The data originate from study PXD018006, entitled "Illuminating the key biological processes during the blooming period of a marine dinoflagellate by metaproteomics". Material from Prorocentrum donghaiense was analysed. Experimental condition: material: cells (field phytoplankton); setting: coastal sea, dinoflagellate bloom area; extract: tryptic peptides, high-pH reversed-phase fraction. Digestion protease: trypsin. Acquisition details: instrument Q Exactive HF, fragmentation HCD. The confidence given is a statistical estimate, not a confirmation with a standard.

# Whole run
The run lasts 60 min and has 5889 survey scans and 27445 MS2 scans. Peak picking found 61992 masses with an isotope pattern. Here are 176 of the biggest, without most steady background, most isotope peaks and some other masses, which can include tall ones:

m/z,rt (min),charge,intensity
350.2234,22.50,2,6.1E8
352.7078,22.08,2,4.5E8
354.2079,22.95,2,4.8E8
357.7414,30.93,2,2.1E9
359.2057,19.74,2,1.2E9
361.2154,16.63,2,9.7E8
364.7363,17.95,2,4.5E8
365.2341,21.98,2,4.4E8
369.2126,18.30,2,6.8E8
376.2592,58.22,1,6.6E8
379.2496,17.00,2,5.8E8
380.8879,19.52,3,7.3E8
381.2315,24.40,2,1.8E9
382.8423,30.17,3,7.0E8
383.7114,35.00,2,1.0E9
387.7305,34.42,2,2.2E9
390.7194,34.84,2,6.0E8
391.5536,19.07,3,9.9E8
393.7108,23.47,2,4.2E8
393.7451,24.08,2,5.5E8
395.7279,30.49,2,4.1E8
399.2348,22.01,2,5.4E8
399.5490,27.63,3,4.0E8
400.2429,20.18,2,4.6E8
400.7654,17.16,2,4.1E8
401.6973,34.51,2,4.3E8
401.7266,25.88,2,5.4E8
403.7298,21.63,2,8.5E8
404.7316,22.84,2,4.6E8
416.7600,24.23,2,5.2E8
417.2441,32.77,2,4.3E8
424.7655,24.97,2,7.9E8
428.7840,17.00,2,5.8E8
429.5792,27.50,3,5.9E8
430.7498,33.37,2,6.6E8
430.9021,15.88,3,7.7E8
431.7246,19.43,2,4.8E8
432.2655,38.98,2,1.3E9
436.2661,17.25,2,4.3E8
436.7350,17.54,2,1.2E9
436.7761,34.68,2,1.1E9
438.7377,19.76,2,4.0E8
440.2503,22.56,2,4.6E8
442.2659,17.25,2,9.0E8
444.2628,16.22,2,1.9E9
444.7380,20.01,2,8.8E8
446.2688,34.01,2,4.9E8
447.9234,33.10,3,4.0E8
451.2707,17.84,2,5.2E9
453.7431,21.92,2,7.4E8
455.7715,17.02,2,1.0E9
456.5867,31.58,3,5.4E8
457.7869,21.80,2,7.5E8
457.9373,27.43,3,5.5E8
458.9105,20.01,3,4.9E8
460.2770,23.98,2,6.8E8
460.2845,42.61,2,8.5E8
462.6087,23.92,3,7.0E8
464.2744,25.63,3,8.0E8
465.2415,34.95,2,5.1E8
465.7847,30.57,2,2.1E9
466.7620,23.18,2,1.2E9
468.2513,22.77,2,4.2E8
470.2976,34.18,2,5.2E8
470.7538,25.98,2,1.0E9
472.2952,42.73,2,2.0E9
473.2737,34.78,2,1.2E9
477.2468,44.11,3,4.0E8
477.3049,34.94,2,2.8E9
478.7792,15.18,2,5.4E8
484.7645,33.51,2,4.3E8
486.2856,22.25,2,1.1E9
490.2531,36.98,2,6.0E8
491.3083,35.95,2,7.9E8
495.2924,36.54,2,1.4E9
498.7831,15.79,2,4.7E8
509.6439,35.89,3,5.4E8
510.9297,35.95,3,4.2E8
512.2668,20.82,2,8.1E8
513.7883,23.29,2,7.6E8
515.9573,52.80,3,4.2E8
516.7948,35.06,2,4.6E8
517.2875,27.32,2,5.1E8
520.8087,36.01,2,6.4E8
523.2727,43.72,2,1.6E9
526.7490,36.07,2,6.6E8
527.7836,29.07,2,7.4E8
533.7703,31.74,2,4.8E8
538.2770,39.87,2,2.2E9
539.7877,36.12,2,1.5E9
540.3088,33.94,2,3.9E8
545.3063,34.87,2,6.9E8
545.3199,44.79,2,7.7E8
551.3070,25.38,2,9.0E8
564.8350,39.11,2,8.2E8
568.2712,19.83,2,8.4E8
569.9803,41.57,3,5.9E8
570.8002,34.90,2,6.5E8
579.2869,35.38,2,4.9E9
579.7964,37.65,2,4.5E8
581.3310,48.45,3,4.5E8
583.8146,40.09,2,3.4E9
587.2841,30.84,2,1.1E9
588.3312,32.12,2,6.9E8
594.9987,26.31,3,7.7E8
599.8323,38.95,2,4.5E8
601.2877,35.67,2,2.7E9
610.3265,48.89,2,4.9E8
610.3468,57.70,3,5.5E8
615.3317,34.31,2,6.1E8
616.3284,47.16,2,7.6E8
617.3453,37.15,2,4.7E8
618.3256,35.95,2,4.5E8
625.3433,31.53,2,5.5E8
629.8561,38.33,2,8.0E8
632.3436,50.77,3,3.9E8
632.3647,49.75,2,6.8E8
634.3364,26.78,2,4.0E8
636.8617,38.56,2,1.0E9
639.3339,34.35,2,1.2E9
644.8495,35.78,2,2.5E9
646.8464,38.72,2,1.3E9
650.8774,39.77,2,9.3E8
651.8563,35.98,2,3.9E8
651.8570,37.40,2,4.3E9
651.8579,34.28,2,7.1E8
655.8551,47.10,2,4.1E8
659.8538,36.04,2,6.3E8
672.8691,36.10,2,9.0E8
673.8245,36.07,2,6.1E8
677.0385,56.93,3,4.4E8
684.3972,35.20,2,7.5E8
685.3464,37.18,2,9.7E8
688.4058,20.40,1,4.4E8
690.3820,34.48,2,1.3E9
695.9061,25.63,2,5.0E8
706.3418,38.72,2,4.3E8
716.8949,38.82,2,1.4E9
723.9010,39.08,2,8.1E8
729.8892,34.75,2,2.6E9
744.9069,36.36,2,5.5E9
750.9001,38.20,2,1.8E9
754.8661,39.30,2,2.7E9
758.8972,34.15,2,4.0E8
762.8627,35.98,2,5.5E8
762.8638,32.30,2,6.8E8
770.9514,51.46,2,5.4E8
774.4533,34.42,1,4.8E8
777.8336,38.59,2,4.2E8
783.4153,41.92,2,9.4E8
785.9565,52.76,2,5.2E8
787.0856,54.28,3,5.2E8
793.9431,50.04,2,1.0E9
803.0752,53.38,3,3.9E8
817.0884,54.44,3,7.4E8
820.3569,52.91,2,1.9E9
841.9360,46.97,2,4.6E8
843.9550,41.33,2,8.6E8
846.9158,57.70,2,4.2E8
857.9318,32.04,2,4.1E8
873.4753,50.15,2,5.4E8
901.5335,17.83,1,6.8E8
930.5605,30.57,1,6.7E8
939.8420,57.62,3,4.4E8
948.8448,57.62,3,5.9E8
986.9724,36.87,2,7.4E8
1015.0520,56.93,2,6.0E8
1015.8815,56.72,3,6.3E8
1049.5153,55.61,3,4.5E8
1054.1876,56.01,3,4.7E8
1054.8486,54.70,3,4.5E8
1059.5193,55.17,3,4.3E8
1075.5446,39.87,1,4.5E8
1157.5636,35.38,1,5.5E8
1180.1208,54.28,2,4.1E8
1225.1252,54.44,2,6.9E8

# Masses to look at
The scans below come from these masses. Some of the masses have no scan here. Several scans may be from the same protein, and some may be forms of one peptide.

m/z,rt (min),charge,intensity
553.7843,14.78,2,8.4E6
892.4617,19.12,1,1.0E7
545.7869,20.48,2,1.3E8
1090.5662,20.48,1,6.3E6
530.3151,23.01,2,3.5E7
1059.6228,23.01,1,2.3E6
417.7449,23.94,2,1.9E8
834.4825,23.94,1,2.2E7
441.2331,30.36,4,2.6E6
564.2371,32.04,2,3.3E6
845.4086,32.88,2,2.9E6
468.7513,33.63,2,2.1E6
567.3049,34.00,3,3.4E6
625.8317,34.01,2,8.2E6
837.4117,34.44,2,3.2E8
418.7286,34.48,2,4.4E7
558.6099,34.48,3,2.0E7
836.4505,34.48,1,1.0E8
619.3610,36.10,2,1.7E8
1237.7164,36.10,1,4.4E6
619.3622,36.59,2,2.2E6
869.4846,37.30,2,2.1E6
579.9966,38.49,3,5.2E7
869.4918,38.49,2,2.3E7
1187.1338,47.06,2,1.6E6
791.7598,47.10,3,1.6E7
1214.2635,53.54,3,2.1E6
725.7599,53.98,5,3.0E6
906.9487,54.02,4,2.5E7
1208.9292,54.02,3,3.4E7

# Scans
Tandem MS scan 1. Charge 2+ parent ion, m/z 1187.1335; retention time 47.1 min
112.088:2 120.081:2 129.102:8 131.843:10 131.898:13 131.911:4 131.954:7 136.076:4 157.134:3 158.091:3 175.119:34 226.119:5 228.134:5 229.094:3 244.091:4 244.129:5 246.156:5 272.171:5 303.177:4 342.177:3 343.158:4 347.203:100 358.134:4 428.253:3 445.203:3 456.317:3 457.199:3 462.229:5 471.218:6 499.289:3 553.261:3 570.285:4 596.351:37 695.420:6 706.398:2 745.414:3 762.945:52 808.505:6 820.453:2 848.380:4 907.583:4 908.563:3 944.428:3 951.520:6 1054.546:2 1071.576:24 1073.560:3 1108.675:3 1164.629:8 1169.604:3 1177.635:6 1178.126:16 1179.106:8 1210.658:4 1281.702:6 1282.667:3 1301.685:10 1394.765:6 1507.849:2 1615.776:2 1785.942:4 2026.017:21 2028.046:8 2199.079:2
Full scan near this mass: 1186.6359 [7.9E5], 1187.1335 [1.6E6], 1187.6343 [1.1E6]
Peaks accounted for:
ion	m/z
immonium R-NH3	112.088
immonium Y	136.076
y1-NH3	158.091
y1	175.119
int(PQ)	226.119
b2	228.134
int(NN)	229.094
int(NE)	244.091
y2	246.156
b3	342.177
int(NEV)	343.158
y3	347.203
int(NNE)	358.134
y4-NH3	445.203
y4	462.229
b4	471.218
b5-NH3	553.261
b5	570.285
y13++	706.398
y7	745.414
y14++	762.945
y15++	820.453
b7	848.380
b8-NH3	944.428
y17++	951.520
y10-NH3	1054.546
y10	1071.576
prec-H2O++	1177.635
prec-NH3++	1178.126
y11-NH3	1210.658
y12-NH3	1281.702
b11	1301.685
y13-NH3	1394.765
y14-NH3	1507.849
y16-NH3	1785.942
Possible identities:
1. INNEVYDILARPQTGLLDTAR selected as M+1 (99%)
From: Endonuclease/exonuclease/phosphatase domain-containing protein (PCOR1329_LOCUS27251, A0ABN9S7Q5, Prorocentrum cordatum)

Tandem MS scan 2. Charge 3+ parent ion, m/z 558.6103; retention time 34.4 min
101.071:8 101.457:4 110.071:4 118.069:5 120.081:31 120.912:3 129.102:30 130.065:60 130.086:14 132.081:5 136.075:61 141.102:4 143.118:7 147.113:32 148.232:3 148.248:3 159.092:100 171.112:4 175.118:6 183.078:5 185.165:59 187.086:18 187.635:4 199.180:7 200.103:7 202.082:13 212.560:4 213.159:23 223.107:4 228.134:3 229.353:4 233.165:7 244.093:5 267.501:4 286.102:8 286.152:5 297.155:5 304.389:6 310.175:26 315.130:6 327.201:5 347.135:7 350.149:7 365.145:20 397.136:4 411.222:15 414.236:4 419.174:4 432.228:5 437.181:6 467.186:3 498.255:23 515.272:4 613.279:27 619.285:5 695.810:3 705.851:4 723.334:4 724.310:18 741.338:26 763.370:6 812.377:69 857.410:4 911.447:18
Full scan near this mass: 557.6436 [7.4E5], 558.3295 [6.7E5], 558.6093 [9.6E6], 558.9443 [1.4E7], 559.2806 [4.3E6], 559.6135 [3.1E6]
Peaks accounted for:
ion	m/z
immonium Q	101.071
y1-H2O	129.102
y1-NH3	130.086
immonium Y	136.075
int(VA-CO)	143.118
y1	147.113
immonium W	159.092
int(VA)	171.112
a2	185.165
int(AQ)	200.103
int(NS)	202.082
b2	213.159
int(LN)	228.134
int(QD)	244.093
int(WV)	286.152
y2	310.175
int(AQD)	315.130
b3	327.201
int(NSY-H2O)	347.135
int(YW)	350.149
int(NSY)	365.145
y3	411.222
b4	414.236
int(SYW)	437.181
y4	498.255
y5	613.279
y6-H2O	723.334
y6-NH3	724.310
y6	741.338
b6	763.370
y7	812.377
y8	911.447
Possible identities:
1. VLNSYWVAQDSTYK (99%)
From: Ribosomal protein L15 (PCOR1329_LOCUS47445, A0ABN9UCV3, Prorocentrum cordatum)

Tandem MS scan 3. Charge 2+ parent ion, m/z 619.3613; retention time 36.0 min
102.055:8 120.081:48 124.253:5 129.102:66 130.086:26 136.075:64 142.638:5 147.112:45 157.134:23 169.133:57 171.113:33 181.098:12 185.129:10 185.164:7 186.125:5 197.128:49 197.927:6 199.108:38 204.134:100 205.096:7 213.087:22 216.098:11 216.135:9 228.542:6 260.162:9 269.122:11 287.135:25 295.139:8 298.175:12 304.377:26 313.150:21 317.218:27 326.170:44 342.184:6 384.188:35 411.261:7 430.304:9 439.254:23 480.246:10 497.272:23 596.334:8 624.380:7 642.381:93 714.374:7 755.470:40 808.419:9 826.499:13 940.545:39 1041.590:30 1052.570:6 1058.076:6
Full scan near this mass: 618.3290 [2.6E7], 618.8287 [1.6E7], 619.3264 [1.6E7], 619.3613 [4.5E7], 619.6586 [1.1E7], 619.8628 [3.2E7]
Peaks accounted for:
ion	m/z
y1-H2O	129.102
y1-NH3	130.086
y1	147.112
int(AL-CO)	157.134
a2	169.133
int(IG)	171.113
int(PT-H2O)	181.098
int(AL)	185.129
y2-H2O	186.125
b2	197.128
int(PT)	199.108
y2	204.134
int(PD)	213.087
int(TN)	216.098
int(TNA-H2O)	269.122
int(TNA)	287.135
int(PTN-H2O)	295.139
b3	298.175
int(PTN)	313.150
y3	317.218
int(LPD)	326.170
int(PTNA)	384.188
y4	430.304
int(LPDL)	439.254
int(PTNAL)	497.272
b6	596.334
y6	642.381
y7	755.470
b8	808.419
y8	826.499
y9	940.545
y10	1041.590
Possible identities:
1. VPTNALPDLIGK (99%)
From: K Homology domain-containing protein (PCOR1329_LOCUS75178, A0ABN9XB99, Prorocentrum cordatum)

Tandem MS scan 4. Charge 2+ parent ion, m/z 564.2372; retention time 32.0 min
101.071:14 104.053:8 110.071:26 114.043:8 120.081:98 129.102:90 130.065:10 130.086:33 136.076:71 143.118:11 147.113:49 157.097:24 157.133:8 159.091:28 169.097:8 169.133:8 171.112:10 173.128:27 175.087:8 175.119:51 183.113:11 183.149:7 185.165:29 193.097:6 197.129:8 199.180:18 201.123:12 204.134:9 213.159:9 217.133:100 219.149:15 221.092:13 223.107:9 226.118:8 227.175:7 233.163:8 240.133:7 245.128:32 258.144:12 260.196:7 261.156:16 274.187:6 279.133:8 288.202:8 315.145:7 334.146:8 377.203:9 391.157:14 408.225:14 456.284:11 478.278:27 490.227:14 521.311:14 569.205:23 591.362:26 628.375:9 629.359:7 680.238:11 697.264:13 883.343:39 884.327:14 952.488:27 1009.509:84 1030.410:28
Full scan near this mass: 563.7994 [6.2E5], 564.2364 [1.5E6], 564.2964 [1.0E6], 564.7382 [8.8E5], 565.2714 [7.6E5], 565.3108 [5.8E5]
Peaks accounted for: nothing assigned
Possible identities: no reliable match

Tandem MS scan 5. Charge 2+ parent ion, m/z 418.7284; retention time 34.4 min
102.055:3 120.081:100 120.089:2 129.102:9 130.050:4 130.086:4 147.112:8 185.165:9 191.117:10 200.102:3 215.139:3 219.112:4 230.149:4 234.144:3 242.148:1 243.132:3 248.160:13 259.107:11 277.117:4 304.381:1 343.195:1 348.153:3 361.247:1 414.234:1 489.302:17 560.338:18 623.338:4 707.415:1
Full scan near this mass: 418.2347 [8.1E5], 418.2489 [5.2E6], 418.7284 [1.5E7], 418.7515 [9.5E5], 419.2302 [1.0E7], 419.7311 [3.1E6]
Peaks accounted for:
ion	m/z
a1	102.055
immonium F	120.081
y1-H2O	129.102
b1	130.050
y1-NH3	130.086
y1	147.112
int(FA-CO)	191.117
int(AAG)	200.102
int(LT)	215.139
int(FA)	219.112
y2-H2O	230.149
int(AGL)	242.148
y2	248.160
b2-H2O	259.107
b2	277.117
int(AGLT)	343.195
b3	348.153
y3	361.247
y5	489.302
y6	560.338
Possible identities:
1. [Acetyl]-SFAAGLTK (99%)
From: Uncharacterized protein (PCOR1329_LOCUS55968, A0ABN9VA30, Prorocentrum cordatum)

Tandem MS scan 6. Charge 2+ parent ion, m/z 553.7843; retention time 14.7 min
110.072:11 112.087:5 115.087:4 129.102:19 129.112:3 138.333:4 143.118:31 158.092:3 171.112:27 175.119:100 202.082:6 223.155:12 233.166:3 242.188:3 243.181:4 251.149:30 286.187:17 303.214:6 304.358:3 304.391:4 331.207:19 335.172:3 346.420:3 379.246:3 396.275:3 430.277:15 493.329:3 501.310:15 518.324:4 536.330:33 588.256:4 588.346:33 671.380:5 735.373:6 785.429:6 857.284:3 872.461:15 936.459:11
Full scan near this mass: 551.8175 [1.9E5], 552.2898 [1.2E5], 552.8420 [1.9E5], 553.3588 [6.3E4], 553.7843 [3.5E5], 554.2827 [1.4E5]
Peaks accounted for:
ion	m/z
immonium R-NH3	112.087
immonium R	129.112
a2	143.118
y1-NH3	158.092
b2	171.112
y1	175.119
int(SN)	202.082
y3	331.207
y4	430.277
y5	501.310
y6	588.346
y7-CH4SO	671.380
y7	735.373
y8-CH4SO	785.429
y9-CH4SO	872.461
y9	936.459
Possible identities:
1. VASNM[Oxidation]SAVGVR (99%)
From: 25S rRNA (uridine-N(3))-methyltransferase BMT5-like domain-containing protein (PCOR1329_LOCUS51746, A0ABN9UU91, Prorocentrum cordatum)

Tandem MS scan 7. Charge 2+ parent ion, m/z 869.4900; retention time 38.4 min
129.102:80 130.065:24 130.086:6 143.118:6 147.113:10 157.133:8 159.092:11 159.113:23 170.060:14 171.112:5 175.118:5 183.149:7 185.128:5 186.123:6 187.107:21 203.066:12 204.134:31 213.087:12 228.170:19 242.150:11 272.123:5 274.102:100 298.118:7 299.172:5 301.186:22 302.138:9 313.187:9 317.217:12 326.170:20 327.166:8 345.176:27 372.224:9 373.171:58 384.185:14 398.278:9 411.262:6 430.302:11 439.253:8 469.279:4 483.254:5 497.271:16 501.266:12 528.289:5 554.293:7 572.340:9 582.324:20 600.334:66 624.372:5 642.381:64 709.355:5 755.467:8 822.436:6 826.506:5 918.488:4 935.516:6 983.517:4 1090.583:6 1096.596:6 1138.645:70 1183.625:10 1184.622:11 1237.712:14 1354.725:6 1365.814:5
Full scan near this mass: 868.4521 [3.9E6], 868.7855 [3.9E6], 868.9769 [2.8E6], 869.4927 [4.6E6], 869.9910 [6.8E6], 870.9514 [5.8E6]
Against scan 3, this peptide measures about 500.26 Da heavier. Recurring here: that scan's y1, y2, y3, y4, y6, y7 and y8. Moved by the same mass: scan 3's b6 to 1096.596 (b11 here).
Peaks accounted for:
ion	m/z
y1-H2O	129.102
y1-NH3	130.086
int(AV-CO)	143.118
y1	147.113
int(AL-CO)	157.133
int(AV)	171.112
int(AL)	185.128
y2-H2O	186.123
y2-NH3	187.107
b2	203.066
y2	204.134
int(PD)	213.087
int(VK)	228.170
b3	274.102
int(NAL)	299.172
y3	317.217
int(LPD)	326.170
a4	345.176
b4	373.171
int(PTNA)	384.185
int(AVKV)	398.278
y4	430.302
int(LPDL)	439.253
b5-H2O	483.254
int(PTNAL)	497.271
b5	501.266
a6	572.340
b6-H2O	582.324
b6	600.334
y6-H2O	624.372
y6	642.381
y7	755.467
y8	826.506
b10	983.517
b11	1096.596
y11	1138.645
y12	1237.712
y13	1365.814
Possible identities:
1. SDAVKVPTNALPDLIGK (99%)
From: a variant or close relative of K Homology domain-containing protein (PCOR1329_LOCUS75178, A0ABN9XB99, Prorocentrum cordatum)

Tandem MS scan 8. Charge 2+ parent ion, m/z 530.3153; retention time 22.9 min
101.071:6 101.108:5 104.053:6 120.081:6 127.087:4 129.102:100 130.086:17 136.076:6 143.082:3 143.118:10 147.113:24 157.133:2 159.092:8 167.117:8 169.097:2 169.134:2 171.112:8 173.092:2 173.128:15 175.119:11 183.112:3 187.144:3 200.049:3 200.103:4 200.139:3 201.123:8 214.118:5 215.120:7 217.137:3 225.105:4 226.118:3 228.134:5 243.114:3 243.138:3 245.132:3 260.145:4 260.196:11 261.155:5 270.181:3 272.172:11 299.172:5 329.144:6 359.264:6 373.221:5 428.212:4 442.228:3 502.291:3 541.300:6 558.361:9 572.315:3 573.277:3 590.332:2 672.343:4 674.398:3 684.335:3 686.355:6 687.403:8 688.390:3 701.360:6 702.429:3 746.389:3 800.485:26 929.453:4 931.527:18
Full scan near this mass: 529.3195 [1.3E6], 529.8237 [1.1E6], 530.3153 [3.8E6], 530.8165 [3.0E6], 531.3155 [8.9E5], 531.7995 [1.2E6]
Peaks accounted for:
ion	m/z
immonium Q	101.071
a1	101.108
immonium M	104.053
y1-H2O	129.102
y1-NH3	130.086
y1	147.113
b2-NH3	243.114
b2	260.145
y2	260.196
int(AQV)	299.172
int(EAQ)	329.144
y3	359.264
b3	373.221
int(EAQV)	428.212
int(LEAQ)	442.228
y5	558.361
b6-NH3	684.335
y6	687.403
b6	701.360
y7	800.485
y8	931.527
Possible identities:
1. KMLEAQVLK (99%)
From: K Homology domain-containing protein (PCOR1329_LOCUS75178, A0ABN9XB99, Prorocentrum cordatum)

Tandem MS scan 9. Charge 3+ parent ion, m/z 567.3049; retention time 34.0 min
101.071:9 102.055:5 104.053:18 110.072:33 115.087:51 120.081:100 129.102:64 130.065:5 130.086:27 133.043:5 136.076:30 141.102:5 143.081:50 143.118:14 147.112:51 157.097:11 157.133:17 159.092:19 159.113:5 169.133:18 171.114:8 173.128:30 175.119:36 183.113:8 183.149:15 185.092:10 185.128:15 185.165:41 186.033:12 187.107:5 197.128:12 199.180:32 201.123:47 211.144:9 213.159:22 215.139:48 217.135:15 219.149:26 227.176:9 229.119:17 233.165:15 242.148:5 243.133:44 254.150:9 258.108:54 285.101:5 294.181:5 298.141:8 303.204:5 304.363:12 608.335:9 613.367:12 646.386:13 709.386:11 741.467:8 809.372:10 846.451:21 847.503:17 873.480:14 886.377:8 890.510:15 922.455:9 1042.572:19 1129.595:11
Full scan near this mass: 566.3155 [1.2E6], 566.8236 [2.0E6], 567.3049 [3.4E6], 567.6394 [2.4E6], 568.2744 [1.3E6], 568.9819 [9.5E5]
Peaks accounted for:
ion	m/z
immonium H	110.072
a2	115.087
immonium F	120.081
y1-H2O	129.102
y1-NH3	130.086
b2	143.081
y1	147.112
b3	258.108
y3	303.204
y6	608.335
y7	709.386
y8	846.451
y10	1042.572
y11	1129.595
Possible identities:
1. AADLSISPVHTSAFGVK (99%)
From: DNA ligase (PCOR1329_LOCUS61651, A0ABN9VYF6, Prorocentrum cordatum)

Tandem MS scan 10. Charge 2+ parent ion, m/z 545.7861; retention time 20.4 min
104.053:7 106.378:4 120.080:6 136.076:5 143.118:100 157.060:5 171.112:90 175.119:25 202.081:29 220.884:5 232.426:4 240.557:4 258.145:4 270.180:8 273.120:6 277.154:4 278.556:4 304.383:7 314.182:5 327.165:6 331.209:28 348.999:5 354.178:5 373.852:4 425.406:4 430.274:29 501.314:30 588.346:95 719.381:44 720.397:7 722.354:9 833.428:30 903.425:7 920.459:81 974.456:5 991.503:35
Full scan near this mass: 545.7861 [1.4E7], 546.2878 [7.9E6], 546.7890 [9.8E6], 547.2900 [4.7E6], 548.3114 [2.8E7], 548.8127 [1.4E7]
Compared with scan 6, the neutral mass is about 16.00 Da lighter. Shared peaks include that scan's b2, y1, y3, y4, y5 and y6. Moved by the same mass: that scan's y7 to 719.381, y9 to 920.459.
Peaks accounted for:
ion	m/z
immonium M	104.053
a2	143.118
b2	171.112
y1	175.119
int(SN)	202.081
b3	258.145
int(ASN)	273.120
y3-NH3	314.182
y3	331.209
b4-H2O	354.178
y4	430.274
y5	501.314
y6	588.346
y7	719.381
y8	833.428
y9-NH3	903.425
y9	920.459
y10	991.503
Possible identities:
1. VASNMSAVGVR (99%)
From: 25S rRNA (uridine-N(3))-methyltransferase BMT5-like domain-containing protein (PCOR1329_LOCUS51746, A0ABN9UU91, Prorocentrum cordatum)

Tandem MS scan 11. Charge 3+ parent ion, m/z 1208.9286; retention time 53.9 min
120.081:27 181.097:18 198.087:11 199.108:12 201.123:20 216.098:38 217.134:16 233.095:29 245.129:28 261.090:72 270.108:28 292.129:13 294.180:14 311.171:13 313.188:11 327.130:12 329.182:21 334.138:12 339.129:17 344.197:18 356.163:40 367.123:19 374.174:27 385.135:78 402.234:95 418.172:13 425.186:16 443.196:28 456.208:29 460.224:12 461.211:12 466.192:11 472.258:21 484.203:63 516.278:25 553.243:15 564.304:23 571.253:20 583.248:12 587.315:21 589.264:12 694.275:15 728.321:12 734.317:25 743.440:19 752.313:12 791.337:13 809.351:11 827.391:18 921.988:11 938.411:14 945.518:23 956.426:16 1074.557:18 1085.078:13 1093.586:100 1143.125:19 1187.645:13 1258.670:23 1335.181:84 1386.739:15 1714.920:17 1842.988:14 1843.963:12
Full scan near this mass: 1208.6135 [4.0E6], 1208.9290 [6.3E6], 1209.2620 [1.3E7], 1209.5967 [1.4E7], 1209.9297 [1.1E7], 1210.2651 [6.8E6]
Peaks accounted for: nothing assigned
Possible identities: unknown

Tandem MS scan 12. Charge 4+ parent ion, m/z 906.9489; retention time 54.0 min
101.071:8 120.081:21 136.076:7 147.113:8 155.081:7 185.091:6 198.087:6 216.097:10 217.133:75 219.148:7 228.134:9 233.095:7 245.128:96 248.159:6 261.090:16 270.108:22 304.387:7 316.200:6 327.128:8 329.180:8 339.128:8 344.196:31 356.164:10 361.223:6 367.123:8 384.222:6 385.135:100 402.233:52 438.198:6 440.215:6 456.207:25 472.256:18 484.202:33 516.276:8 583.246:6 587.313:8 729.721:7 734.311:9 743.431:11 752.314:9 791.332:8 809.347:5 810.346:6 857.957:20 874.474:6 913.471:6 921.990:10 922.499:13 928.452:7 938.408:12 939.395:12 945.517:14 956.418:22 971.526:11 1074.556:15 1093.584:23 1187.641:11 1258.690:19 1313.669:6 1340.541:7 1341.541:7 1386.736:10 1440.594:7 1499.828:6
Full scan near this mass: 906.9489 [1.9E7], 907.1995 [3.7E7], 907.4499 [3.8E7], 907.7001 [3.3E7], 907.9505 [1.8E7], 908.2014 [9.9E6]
Peaks accounted for: nothing assigned
Possible identities: unknown

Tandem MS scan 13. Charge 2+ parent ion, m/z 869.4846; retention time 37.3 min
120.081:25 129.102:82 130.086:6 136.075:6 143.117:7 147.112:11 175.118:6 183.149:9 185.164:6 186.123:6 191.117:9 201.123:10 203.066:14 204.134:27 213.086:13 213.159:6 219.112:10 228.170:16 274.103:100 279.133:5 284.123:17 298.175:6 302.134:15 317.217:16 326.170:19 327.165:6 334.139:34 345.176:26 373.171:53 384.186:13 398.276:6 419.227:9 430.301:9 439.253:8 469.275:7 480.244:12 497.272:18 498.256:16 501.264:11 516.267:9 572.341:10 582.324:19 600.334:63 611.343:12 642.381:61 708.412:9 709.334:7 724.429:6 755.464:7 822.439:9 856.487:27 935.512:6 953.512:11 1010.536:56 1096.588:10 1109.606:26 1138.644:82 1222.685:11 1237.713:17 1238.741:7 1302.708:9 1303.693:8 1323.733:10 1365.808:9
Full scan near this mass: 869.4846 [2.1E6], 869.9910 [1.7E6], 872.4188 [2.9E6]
Same precursor as scan 7. Recurring here: scan 7's y2, y3, y4, y6, y7, y11, y12 and y13.
Peaks accounted for:
ion	m/z
y1-H2O	129.102
y1-NH3	130.086
y1	147.112
y2-H2O	186.123
b2	203.066
y2	204.134
int(PD)	213.086
int(VK)	228.170
b3	274.103
int(VPT)	298.175
y3	317.217
int(LPD)	326.170
a4	345.176
b4	373.171
int(PTNA)	384.186
int(AVKV)	398.276
y4	430.301
int(LPDL)	439.253
int(PTNAL)	497.272
b5	501.264
a6	572.341
b6-H2O	582.324
b6	600.334
y6	642.381
y14-NH3++	724.429
y7	755.464
b11	1096.588
y11	1138.644
y12	1237.713
y13	1365.808
Possible identities:
1. SDAVKVPTNALPDLIGK (90%)
From: a variant or close relative of K Homology domain-containing protein (PCOR1329_LOCUS75178, A0ABN9XB99, Prorocentrum cordatum)

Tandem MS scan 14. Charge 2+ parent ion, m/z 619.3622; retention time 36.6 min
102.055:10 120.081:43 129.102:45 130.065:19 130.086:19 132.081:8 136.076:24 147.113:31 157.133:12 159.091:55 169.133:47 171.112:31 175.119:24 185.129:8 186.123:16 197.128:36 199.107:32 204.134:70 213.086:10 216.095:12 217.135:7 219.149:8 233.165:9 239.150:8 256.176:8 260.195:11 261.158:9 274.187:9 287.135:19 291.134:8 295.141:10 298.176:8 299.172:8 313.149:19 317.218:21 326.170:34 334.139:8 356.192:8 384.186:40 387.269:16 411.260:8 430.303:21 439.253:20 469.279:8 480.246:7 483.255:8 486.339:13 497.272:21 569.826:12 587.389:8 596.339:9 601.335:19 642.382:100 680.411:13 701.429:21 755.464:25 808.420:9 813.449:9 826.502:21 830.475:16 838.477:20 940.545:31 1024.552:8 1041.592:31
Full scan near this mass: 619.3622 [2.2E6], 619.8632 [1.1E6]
The same precursor as scan 3. Shared peaks include that scan's y2, y3, y4, y6, y7, y8, y9 and y10.
Peaks accounted for:
ion	m/z
y1-H2O	129.102
y1-NH3	130.086
y1	147.113
a2	169.133
y2-H2O	186.123
b2	197.128
y2	204.134
int(TNA)	287.135
int(PTN-H2O)	295.141
b3	298.176
int(NAL)	299.172
int(PTN)	313.149
y3	317.218
int(LPD)	326.170
int(PTNA)	384.186
y4	430.303
int(LPDL)	439.253
b5	483.255
int(PTNAL)	497.272
y11++	569.826
b6	596.339
y6	642.382
y7	755.464
b8	808.420
y8	826.502
y9	940.545
y10	1041.592
Possible identities:
1. VPTNALPDLIGK (99%)
From: K Homology domain-containing protein (PCOR1329_LOCUS75178, A0ABN9XB99, Prorocentrum cordatum)

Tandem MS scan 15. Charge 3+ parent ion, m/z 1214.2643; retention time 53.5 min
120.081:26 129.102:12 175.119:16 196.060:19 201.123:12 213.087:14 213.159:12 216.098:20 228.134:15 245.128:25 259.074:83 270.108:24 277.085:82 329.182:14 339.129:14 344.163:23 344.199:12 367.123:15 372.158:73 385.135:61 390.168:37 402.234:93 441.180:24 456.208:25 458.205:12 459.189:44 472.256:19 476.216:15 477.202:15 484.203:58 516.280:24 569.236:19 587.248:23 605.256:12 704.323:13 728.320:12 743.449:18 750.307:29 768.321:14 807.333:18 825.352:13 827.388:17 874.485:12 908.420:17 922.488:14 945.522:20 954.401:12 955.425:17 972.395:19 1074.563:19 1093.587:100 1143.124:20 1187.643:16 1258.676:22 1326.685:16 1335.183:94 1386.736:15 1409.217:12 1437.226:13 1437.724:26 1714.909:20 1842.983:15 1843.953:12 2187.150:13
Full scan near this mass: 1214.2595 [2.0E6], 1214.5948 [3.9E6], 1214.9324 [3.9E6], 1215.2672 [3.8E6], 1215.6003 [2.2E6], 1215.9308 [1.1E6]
Peaks accounted for: nothing assigned
Possible identities: no peptide assigned

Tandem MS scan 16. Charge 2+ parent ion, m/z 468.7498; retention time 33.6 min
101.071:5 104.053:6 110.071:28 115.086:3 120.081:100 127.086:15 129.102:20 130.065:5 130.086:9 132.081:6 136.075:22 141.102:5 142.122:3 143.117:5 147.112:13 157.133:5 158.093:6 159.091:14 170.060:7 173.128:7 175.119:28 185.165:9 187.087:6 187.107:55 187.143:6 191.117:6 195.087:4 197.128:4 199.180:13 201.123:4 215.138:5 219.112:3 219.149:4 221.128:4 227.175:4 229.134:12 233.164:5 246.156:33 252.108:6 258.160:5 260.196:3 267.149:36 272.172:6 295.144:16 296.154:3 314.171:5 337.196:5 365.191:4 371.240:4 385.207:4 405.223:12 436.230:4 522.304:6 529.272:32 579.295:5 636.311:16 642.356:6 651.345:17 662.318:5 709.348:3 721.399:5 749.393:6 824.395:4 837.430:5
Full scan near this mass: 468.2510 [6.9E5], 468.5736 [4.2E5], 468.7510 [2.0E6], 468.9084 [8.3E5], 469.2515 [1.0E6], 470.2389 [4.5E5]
Peaks accounted for:
ion	m/z
immonium F	120.081
y1-NH3	158.093
y1	175.119
y2	246.156
a2	267.149
b2	295.144
y5	529.272
y6	642.356
Possible identities:
1. FFIPADAR (95%)
From: C2 domain-containing protein (PCOR1329_LOCUS63294, A0ABN9W202, Prorocentrum cordatum)

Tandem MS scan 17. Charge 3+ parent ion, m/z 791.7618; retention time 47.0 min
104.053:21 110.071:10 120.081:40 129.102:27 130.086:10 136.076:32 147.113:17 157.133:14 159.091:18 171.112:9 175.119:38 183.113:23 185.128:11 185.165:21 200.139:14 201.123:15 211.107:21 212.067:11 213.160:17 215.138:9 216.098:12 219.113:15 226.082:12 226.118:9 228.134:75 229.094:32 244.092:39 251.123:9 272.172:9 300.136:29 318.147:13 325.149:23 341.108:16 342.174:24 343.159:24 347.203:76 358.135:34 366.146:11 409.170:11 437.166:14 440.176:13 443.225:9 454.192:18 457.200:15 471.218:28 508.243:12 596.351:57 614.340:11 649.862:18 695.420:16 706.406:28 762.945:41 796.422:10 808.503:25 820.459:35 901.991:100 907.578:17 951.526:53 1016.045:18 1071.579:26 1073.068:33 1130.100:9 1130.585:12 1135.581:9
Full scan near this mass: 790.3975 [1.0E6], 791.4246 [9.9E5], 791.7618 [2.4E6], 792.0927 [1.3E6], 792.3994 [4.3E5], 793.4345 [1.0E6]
Peaks accounted for:
ion	m/z
immonium Y	136.076
int(LA-CO)	157.133
int(GL)	171.112
y1	175.119
int(LA)	185.128
a2	200.139
b2-NH3	211.107
int(NE-CO)	216.098
int(NE-H2O)	226.082
int(PQ)	226.118
b2	228.134
int(NN)	229.094
int(NE)	244.092
b3-NH3	325.149
b3	342.174
int(NEV)	343.159
y3	347.203
int(NNE)	358.135
a4	443.225
b4-NH3	454.192
b4	471.218
y11++	614.340
y12++	649.862
y13++	706.406
y14++	762.945
y15++	820.459
y16++	901.991
y17++	951.526
y18++	1016.045
y10	1071.579
y19++	1073.068
Possible identities:
1. INNEVYDILARPQTGLLDTAR selected as M+1 (99%)
From: Endonuclease/exonuclease/phosphatase domain-containing protein (PCOR1329_LOCUS27251, A0ABN9S7Q5, Prorocentrum cordatum)

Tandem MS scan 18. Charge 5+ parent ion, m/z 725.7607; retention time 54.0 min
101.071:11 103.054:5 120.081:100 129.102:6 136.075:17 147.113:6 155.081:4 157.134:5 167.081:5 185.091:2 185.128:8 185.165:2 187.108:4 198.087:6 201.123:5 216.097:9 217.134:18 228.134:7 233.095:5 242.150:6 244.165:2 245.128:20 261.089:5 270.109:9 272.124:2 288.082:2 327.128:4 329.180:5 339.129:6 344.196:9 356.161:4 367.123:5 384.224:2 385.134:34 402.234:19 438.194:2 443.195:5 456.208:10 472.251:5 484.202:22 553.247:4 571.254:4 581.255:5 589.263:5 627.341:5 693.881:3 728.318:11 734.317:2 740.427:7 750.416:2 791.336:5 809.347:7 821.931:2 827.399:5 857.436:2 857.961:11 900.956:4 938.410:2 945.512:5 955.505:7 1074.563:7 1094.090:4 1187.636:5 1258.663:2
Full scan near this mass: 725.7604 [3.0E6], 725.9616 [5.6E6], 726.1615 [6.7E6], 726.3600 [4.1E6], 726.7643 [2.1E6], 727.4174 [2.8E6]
Peaks accounted for: nothing assigned
Possible identities: not identified

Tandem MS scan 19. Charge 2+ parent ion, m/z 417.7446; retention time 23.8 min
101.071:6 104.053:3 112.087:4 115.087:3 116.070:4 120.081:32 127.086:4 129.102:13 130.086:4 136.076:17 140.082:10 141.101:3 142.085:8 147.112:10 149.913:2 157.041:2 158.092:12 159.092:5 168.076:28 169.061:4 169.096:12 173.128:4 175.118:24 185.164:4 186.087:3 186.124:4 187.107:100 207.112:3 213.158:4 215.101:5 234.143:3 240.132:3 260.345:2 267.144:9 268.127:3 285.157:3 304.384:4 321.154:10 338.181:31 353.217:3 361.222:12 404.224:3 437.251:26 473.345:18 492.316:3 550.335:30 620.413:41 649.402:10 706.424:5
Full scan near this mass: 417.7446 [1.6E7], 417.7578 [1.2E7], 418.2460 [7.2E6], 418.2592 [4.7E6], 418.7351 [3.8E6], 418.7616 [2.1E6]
Peaks accounted for:
ion	m/z
a1	101.071
immonium R-NH3	112.087
immonium Y	136.076
a2	158.092
b2-H2O	168.076
b2-NH3	169.061
y1	175.118
b2	186.087
b3-H2O	267.144
b3-NH3	268.127
b3	285.157
y2-NH3	321.154
y2	338.181
y3	437.251
y4	550.335
y5	649.402
y6	706.424
Possible identities:
1. QGVLVYR (99%)
From: Ribosomal protein L15 (PCOR1329_LOCUS47445, A0ABN9UCV3, Prorocentrum cordatum)

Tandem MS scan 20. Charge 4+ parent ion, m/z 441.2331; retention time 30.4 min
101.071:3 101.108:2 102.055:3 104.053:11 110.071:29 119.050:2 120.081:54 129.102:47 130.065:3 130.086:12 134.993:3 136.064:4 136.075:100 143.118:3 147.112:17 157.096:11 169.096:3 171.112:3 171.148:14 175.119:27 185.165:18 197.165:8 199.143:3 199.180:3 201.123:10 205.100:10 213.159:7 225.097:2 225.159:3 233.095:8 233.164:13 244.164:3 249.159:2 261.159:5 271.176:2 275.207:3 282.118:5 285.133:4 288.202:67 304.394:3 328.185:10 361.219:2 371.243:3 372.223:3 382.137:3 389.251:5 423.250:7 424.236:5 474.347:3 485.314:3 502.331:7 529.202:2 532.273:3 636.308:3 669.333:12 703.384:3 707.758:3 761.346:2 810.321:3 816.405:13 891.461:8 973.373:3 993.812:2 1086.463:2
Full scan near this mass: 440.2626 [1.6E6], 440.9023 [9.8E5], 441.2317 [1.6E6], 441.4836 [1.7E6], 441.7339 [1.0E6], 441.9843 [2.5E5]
Peaks accounted for:
ion	m/z
a1	101.108
immonium E	102.055
immonium H	110.071
immonium F	120.081
immonium Y	136.075
y1	175.119
int(SH)	225.097
b2-NH3	225.159
int(LF-CO)	233.164
int(LF)	261.159
y2-NH3	271.176
int(GSH)	282.118
int(HF)	285.133
y2	288.202
b3-H2O	371.243
b3-NH3	372.223
int(HED)	382.137
b3	389.251
a4	474.347
b4-NH3	485.314
b4	502.331
int(FHED)	529.202
y4	532.273
y5	669.333
y6	816.405
Possible identities:
1. KLFIYGSHFHEDIR (95%)
From: Glutathione-disulfide reductase (PCOR1329_LOCUS68537, A0ABN9WLP2, Prorocentrum cordatum)

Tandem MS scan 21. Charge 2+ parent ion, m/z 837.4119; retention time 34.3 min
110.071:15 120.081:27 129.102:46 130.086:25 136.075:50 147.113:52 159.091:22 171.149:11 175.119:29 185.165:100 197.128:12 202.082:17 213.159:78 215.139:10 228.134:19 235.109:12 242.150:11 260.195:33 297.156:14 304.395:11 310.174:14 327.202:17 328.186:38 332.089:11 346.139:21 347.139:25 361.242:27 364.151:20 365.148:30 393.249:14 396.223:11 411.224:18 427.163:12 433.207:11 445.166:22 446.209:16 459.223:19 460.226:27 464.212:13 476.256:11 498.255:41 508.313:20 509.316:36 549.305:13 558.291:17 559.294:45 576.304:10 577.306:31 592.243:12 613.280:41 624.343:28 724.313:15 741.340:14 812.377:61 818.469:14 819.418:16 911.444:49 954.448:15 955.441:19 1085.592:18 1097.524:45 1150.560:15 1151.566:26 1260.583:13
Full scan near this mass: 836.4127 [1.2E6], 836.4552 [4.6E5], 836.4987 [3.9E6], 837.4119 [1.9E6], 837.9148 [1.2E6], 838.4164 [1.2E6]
The same neutral mass as scan 2, at another charge and at about the same time. Shared peaks include scan 2's y1, y2, y3, y4, y5, y6, y7 and y8.
Peaks accounted for:
ion	m/z
y1-H2O	129.102
y1-NH3	130.086
immonium Y	136.075
y1	147.113
immonium W	159.091
a2	185.165
int(NS)	202.082
b2	213.159
int(LN)	228.134
y2	310.174
b3	327.202
int(NSY)	365.148
b4-H2O	396.223
y3	411.224
y4	498.255
y5	613.280
y6-NH3	724.313
y6	741.340
y7	812.377
y8	911.444
y9	1097.524
y10	1260.583
Possible identities:
1. VLNSYWVAQDSTYK (99%)
From: Ribosomal protein L15 (PCOR1329_LOCUS47445, A0ABN9UCV3, Prorocentrum cordatum)

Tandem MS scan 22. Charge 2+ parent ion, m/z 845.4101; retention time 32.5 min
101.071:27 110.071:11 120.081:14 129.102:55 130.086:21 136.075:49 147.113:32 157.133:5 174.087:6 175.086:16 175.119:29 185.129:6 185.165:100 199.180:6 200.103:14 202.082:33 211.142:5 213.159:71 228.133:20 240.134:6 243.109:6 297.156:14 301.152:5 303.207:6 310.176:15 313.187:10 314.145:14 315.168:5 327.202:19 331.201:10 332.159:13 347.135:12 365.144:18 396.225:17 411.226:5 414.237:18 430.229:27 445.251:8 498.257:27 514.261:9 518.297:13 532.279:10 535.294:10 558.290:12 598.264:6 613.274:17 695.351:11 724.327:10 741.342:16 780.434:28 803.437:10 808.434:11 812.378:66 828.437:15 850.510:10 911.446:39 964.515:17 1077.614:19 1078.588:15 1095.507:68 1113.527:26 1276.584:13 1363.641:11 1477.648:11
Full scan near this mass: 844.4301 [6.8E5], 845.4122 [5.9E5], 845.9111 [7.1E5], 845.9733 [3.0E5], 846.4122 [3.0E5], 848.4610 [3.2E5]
Relative to scan 21, the neutral mass is about 16.00 Da heavier. The peaks in common include that scan's y1, y2, y3, y4, y5, y6, y7 and y8. Moved by the same mass: that scan's y9 to 1113.527, y10 to 1276.584.
Peaks accounted for:
ion	m/z
immonium Q	101.071
y1-H2O	129.102
y1-NH3	130.086
immonium Y	136.075
y1	147.113
int(NS-CO)	174.087
a2	185.165
int(AQ)	200.103
int(NS)	202.082
b2	213.159
int(LN)	228.133
int(LNS-H2O)	297.156
y2	310.176
int(LNS)	315.168
b3	327.202
int(NSY-H2O)	347.135
int(NSY)	365.144
b4-H2O	396.225
y3	411.226
b4	414.237
y4	498.257
y5	613.274
y6	741.342
y7	812.378
y8	911.446
y9-H2O	1095.507
y9	1113.527
y10	1276.584
y12	1477.648
Possible identities:
1. VLNSYW[Oxidation]VAQDSTYK (90%)
From: Ribosomal protein L15 (PCOR1329_LOCUS47445, A0ABN9UCV3, Prorocentrum cordatum)

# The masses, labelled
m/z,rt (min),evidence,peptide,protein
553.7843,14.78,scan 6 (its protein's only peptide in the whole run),VASNM[Oxidation]SAVGVR,25S rRNA (uridine-N(3))-methyltransferase BMT5-like domain-containing protein (A0ABN9UU91) (rests on one peptide)
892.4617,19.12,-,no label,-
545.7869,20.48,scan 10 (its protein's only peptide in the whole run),VASNMSAVGVR,25S rRNA (uridine-N(3))-methyltransferase BMT5-like domain-containing protein (A0ABN9UU91) (rests on one peptide)
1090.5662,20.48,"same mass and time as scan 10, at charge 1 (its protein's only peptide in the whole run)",VASNMSAVGVR,25S rRNA (uridine-N(3))-methyltransferase BMT5-like domain-containing protein (A0ABN9UU91) (rests on one peptide)
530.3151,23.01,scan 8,KMLEAQVLK,K Homology domain-containing protein (A0ABN9XB99)
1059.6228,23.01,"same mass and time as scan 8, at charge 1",KMLEAQVLK,K Homology domain-containing protein (A0ABN9XB99)
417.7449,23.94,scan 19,QGVLVYR,Ribosomal protein L15 (A0ABN9UCV3)
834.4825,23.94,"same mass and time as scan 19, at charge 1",QGVLVYR,Ribosomal protein L15 (A0ABN9UCV3)
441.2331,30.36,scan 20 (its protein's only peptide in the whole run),KLFIYGSHFHEDIR,Glutathione-disulfide reductase (A0ABN9WLP2) (rests on one peptide)
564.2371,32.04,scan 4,no label,-
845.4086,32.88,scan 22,VLNSYW[Oxidation]VAQDSTYK,Ribosomal protein L15 (A0ABN9UCV3)
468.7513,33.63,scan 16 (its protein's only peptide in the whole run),FFIPADAR,C2 domain-containing protein (A0ABN9W202) (rests on one peptide)
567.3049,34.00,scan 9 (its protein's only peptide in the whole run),AADLSISPVHTSAFGVK,DNA ligase (A0ABN9VYF6) (rests on one peptide)
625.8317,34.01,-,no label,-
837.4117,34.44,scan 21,VLNSYWVAQDSTYK,Ribosomal protein L15 (A0ABN9UCV3)
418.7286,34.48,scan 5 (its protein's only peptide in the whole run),[Acetyl]-SFAAGLTK,Uncharacterized protein (A0ABN9VA30) (rests on one peptide)
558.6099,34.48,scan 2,VLNSYWVAQDSTYK,Ribosomal protein L15 (A0ABN9UCV3)
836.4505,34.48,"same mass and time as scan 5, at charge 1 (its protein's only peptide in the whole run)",[Acetyl]-SFAAGLTK,Uncharacterized protein (A0ABN9VA30) (rests on one peptide)
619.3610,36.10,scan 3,VPTNALPDLIGK,K Homology domain-containing protein (A0ABN9XB99)
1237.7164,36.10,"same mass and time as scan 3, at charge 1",VPTNALPDLIGK,K Homology domain-containing protein (A0ABN9XB99)
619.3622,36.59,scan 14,VPTNALPDLIGK,K Homology domain-containing protein (A0ABN9XB99)
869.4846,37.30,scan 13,SDAVKVPTNALPDLIGK,a variant or close relative of K Homology domain-containing protein (A0ABN9XB99)
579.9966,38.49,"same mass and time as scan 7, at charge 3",SDAVKVPTNALPDLIGK,a variant or close relative of K Homology domain-containing protein (A0ABN9XB99)
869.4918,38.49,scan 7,SDAVKVPTNALPDLIGK,a variant or close relative of K Homology domain-containing protein (A0ABN9XB99)
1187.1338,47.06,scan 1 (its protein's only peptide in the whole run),INNEVYDILARPQTGLLDTAR selected as M+1,Endonuclease/exonuclease/phosphatase domain-containing protein (A0ABN9S7Q5) (rests on one peptide)
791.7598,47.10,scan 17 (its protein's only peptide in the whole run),INNEVYDILARPQTGLLDTAR selected as M+1,Endonuclease/exonuclease/phosphatase domain-containing protein (A0ABN9S7Q5) (rests on one peptide)
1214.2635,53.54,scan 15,no label,-
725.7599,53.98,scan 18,no label,-
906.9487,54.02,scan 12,no label,-
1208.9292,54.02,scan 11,no label,-

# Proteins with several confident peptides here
- Scans 2, 19, 21 and 22: 2 peptides of Ribosomal protein L15 (PCOR1329_LOCUS47445, A0ABN9UCV3, Prorocentrum cordatum). These scans cover residues 344-350 and 402-415 of its 1153 residues.
- Scans 3, 7, 8, 13 and 14: 3 peptides of K Homology domain-containing protein (PCOR1329_LOCUS75178, A0ABN9XB99, Prorocentrum cordatum) or of its close relatives.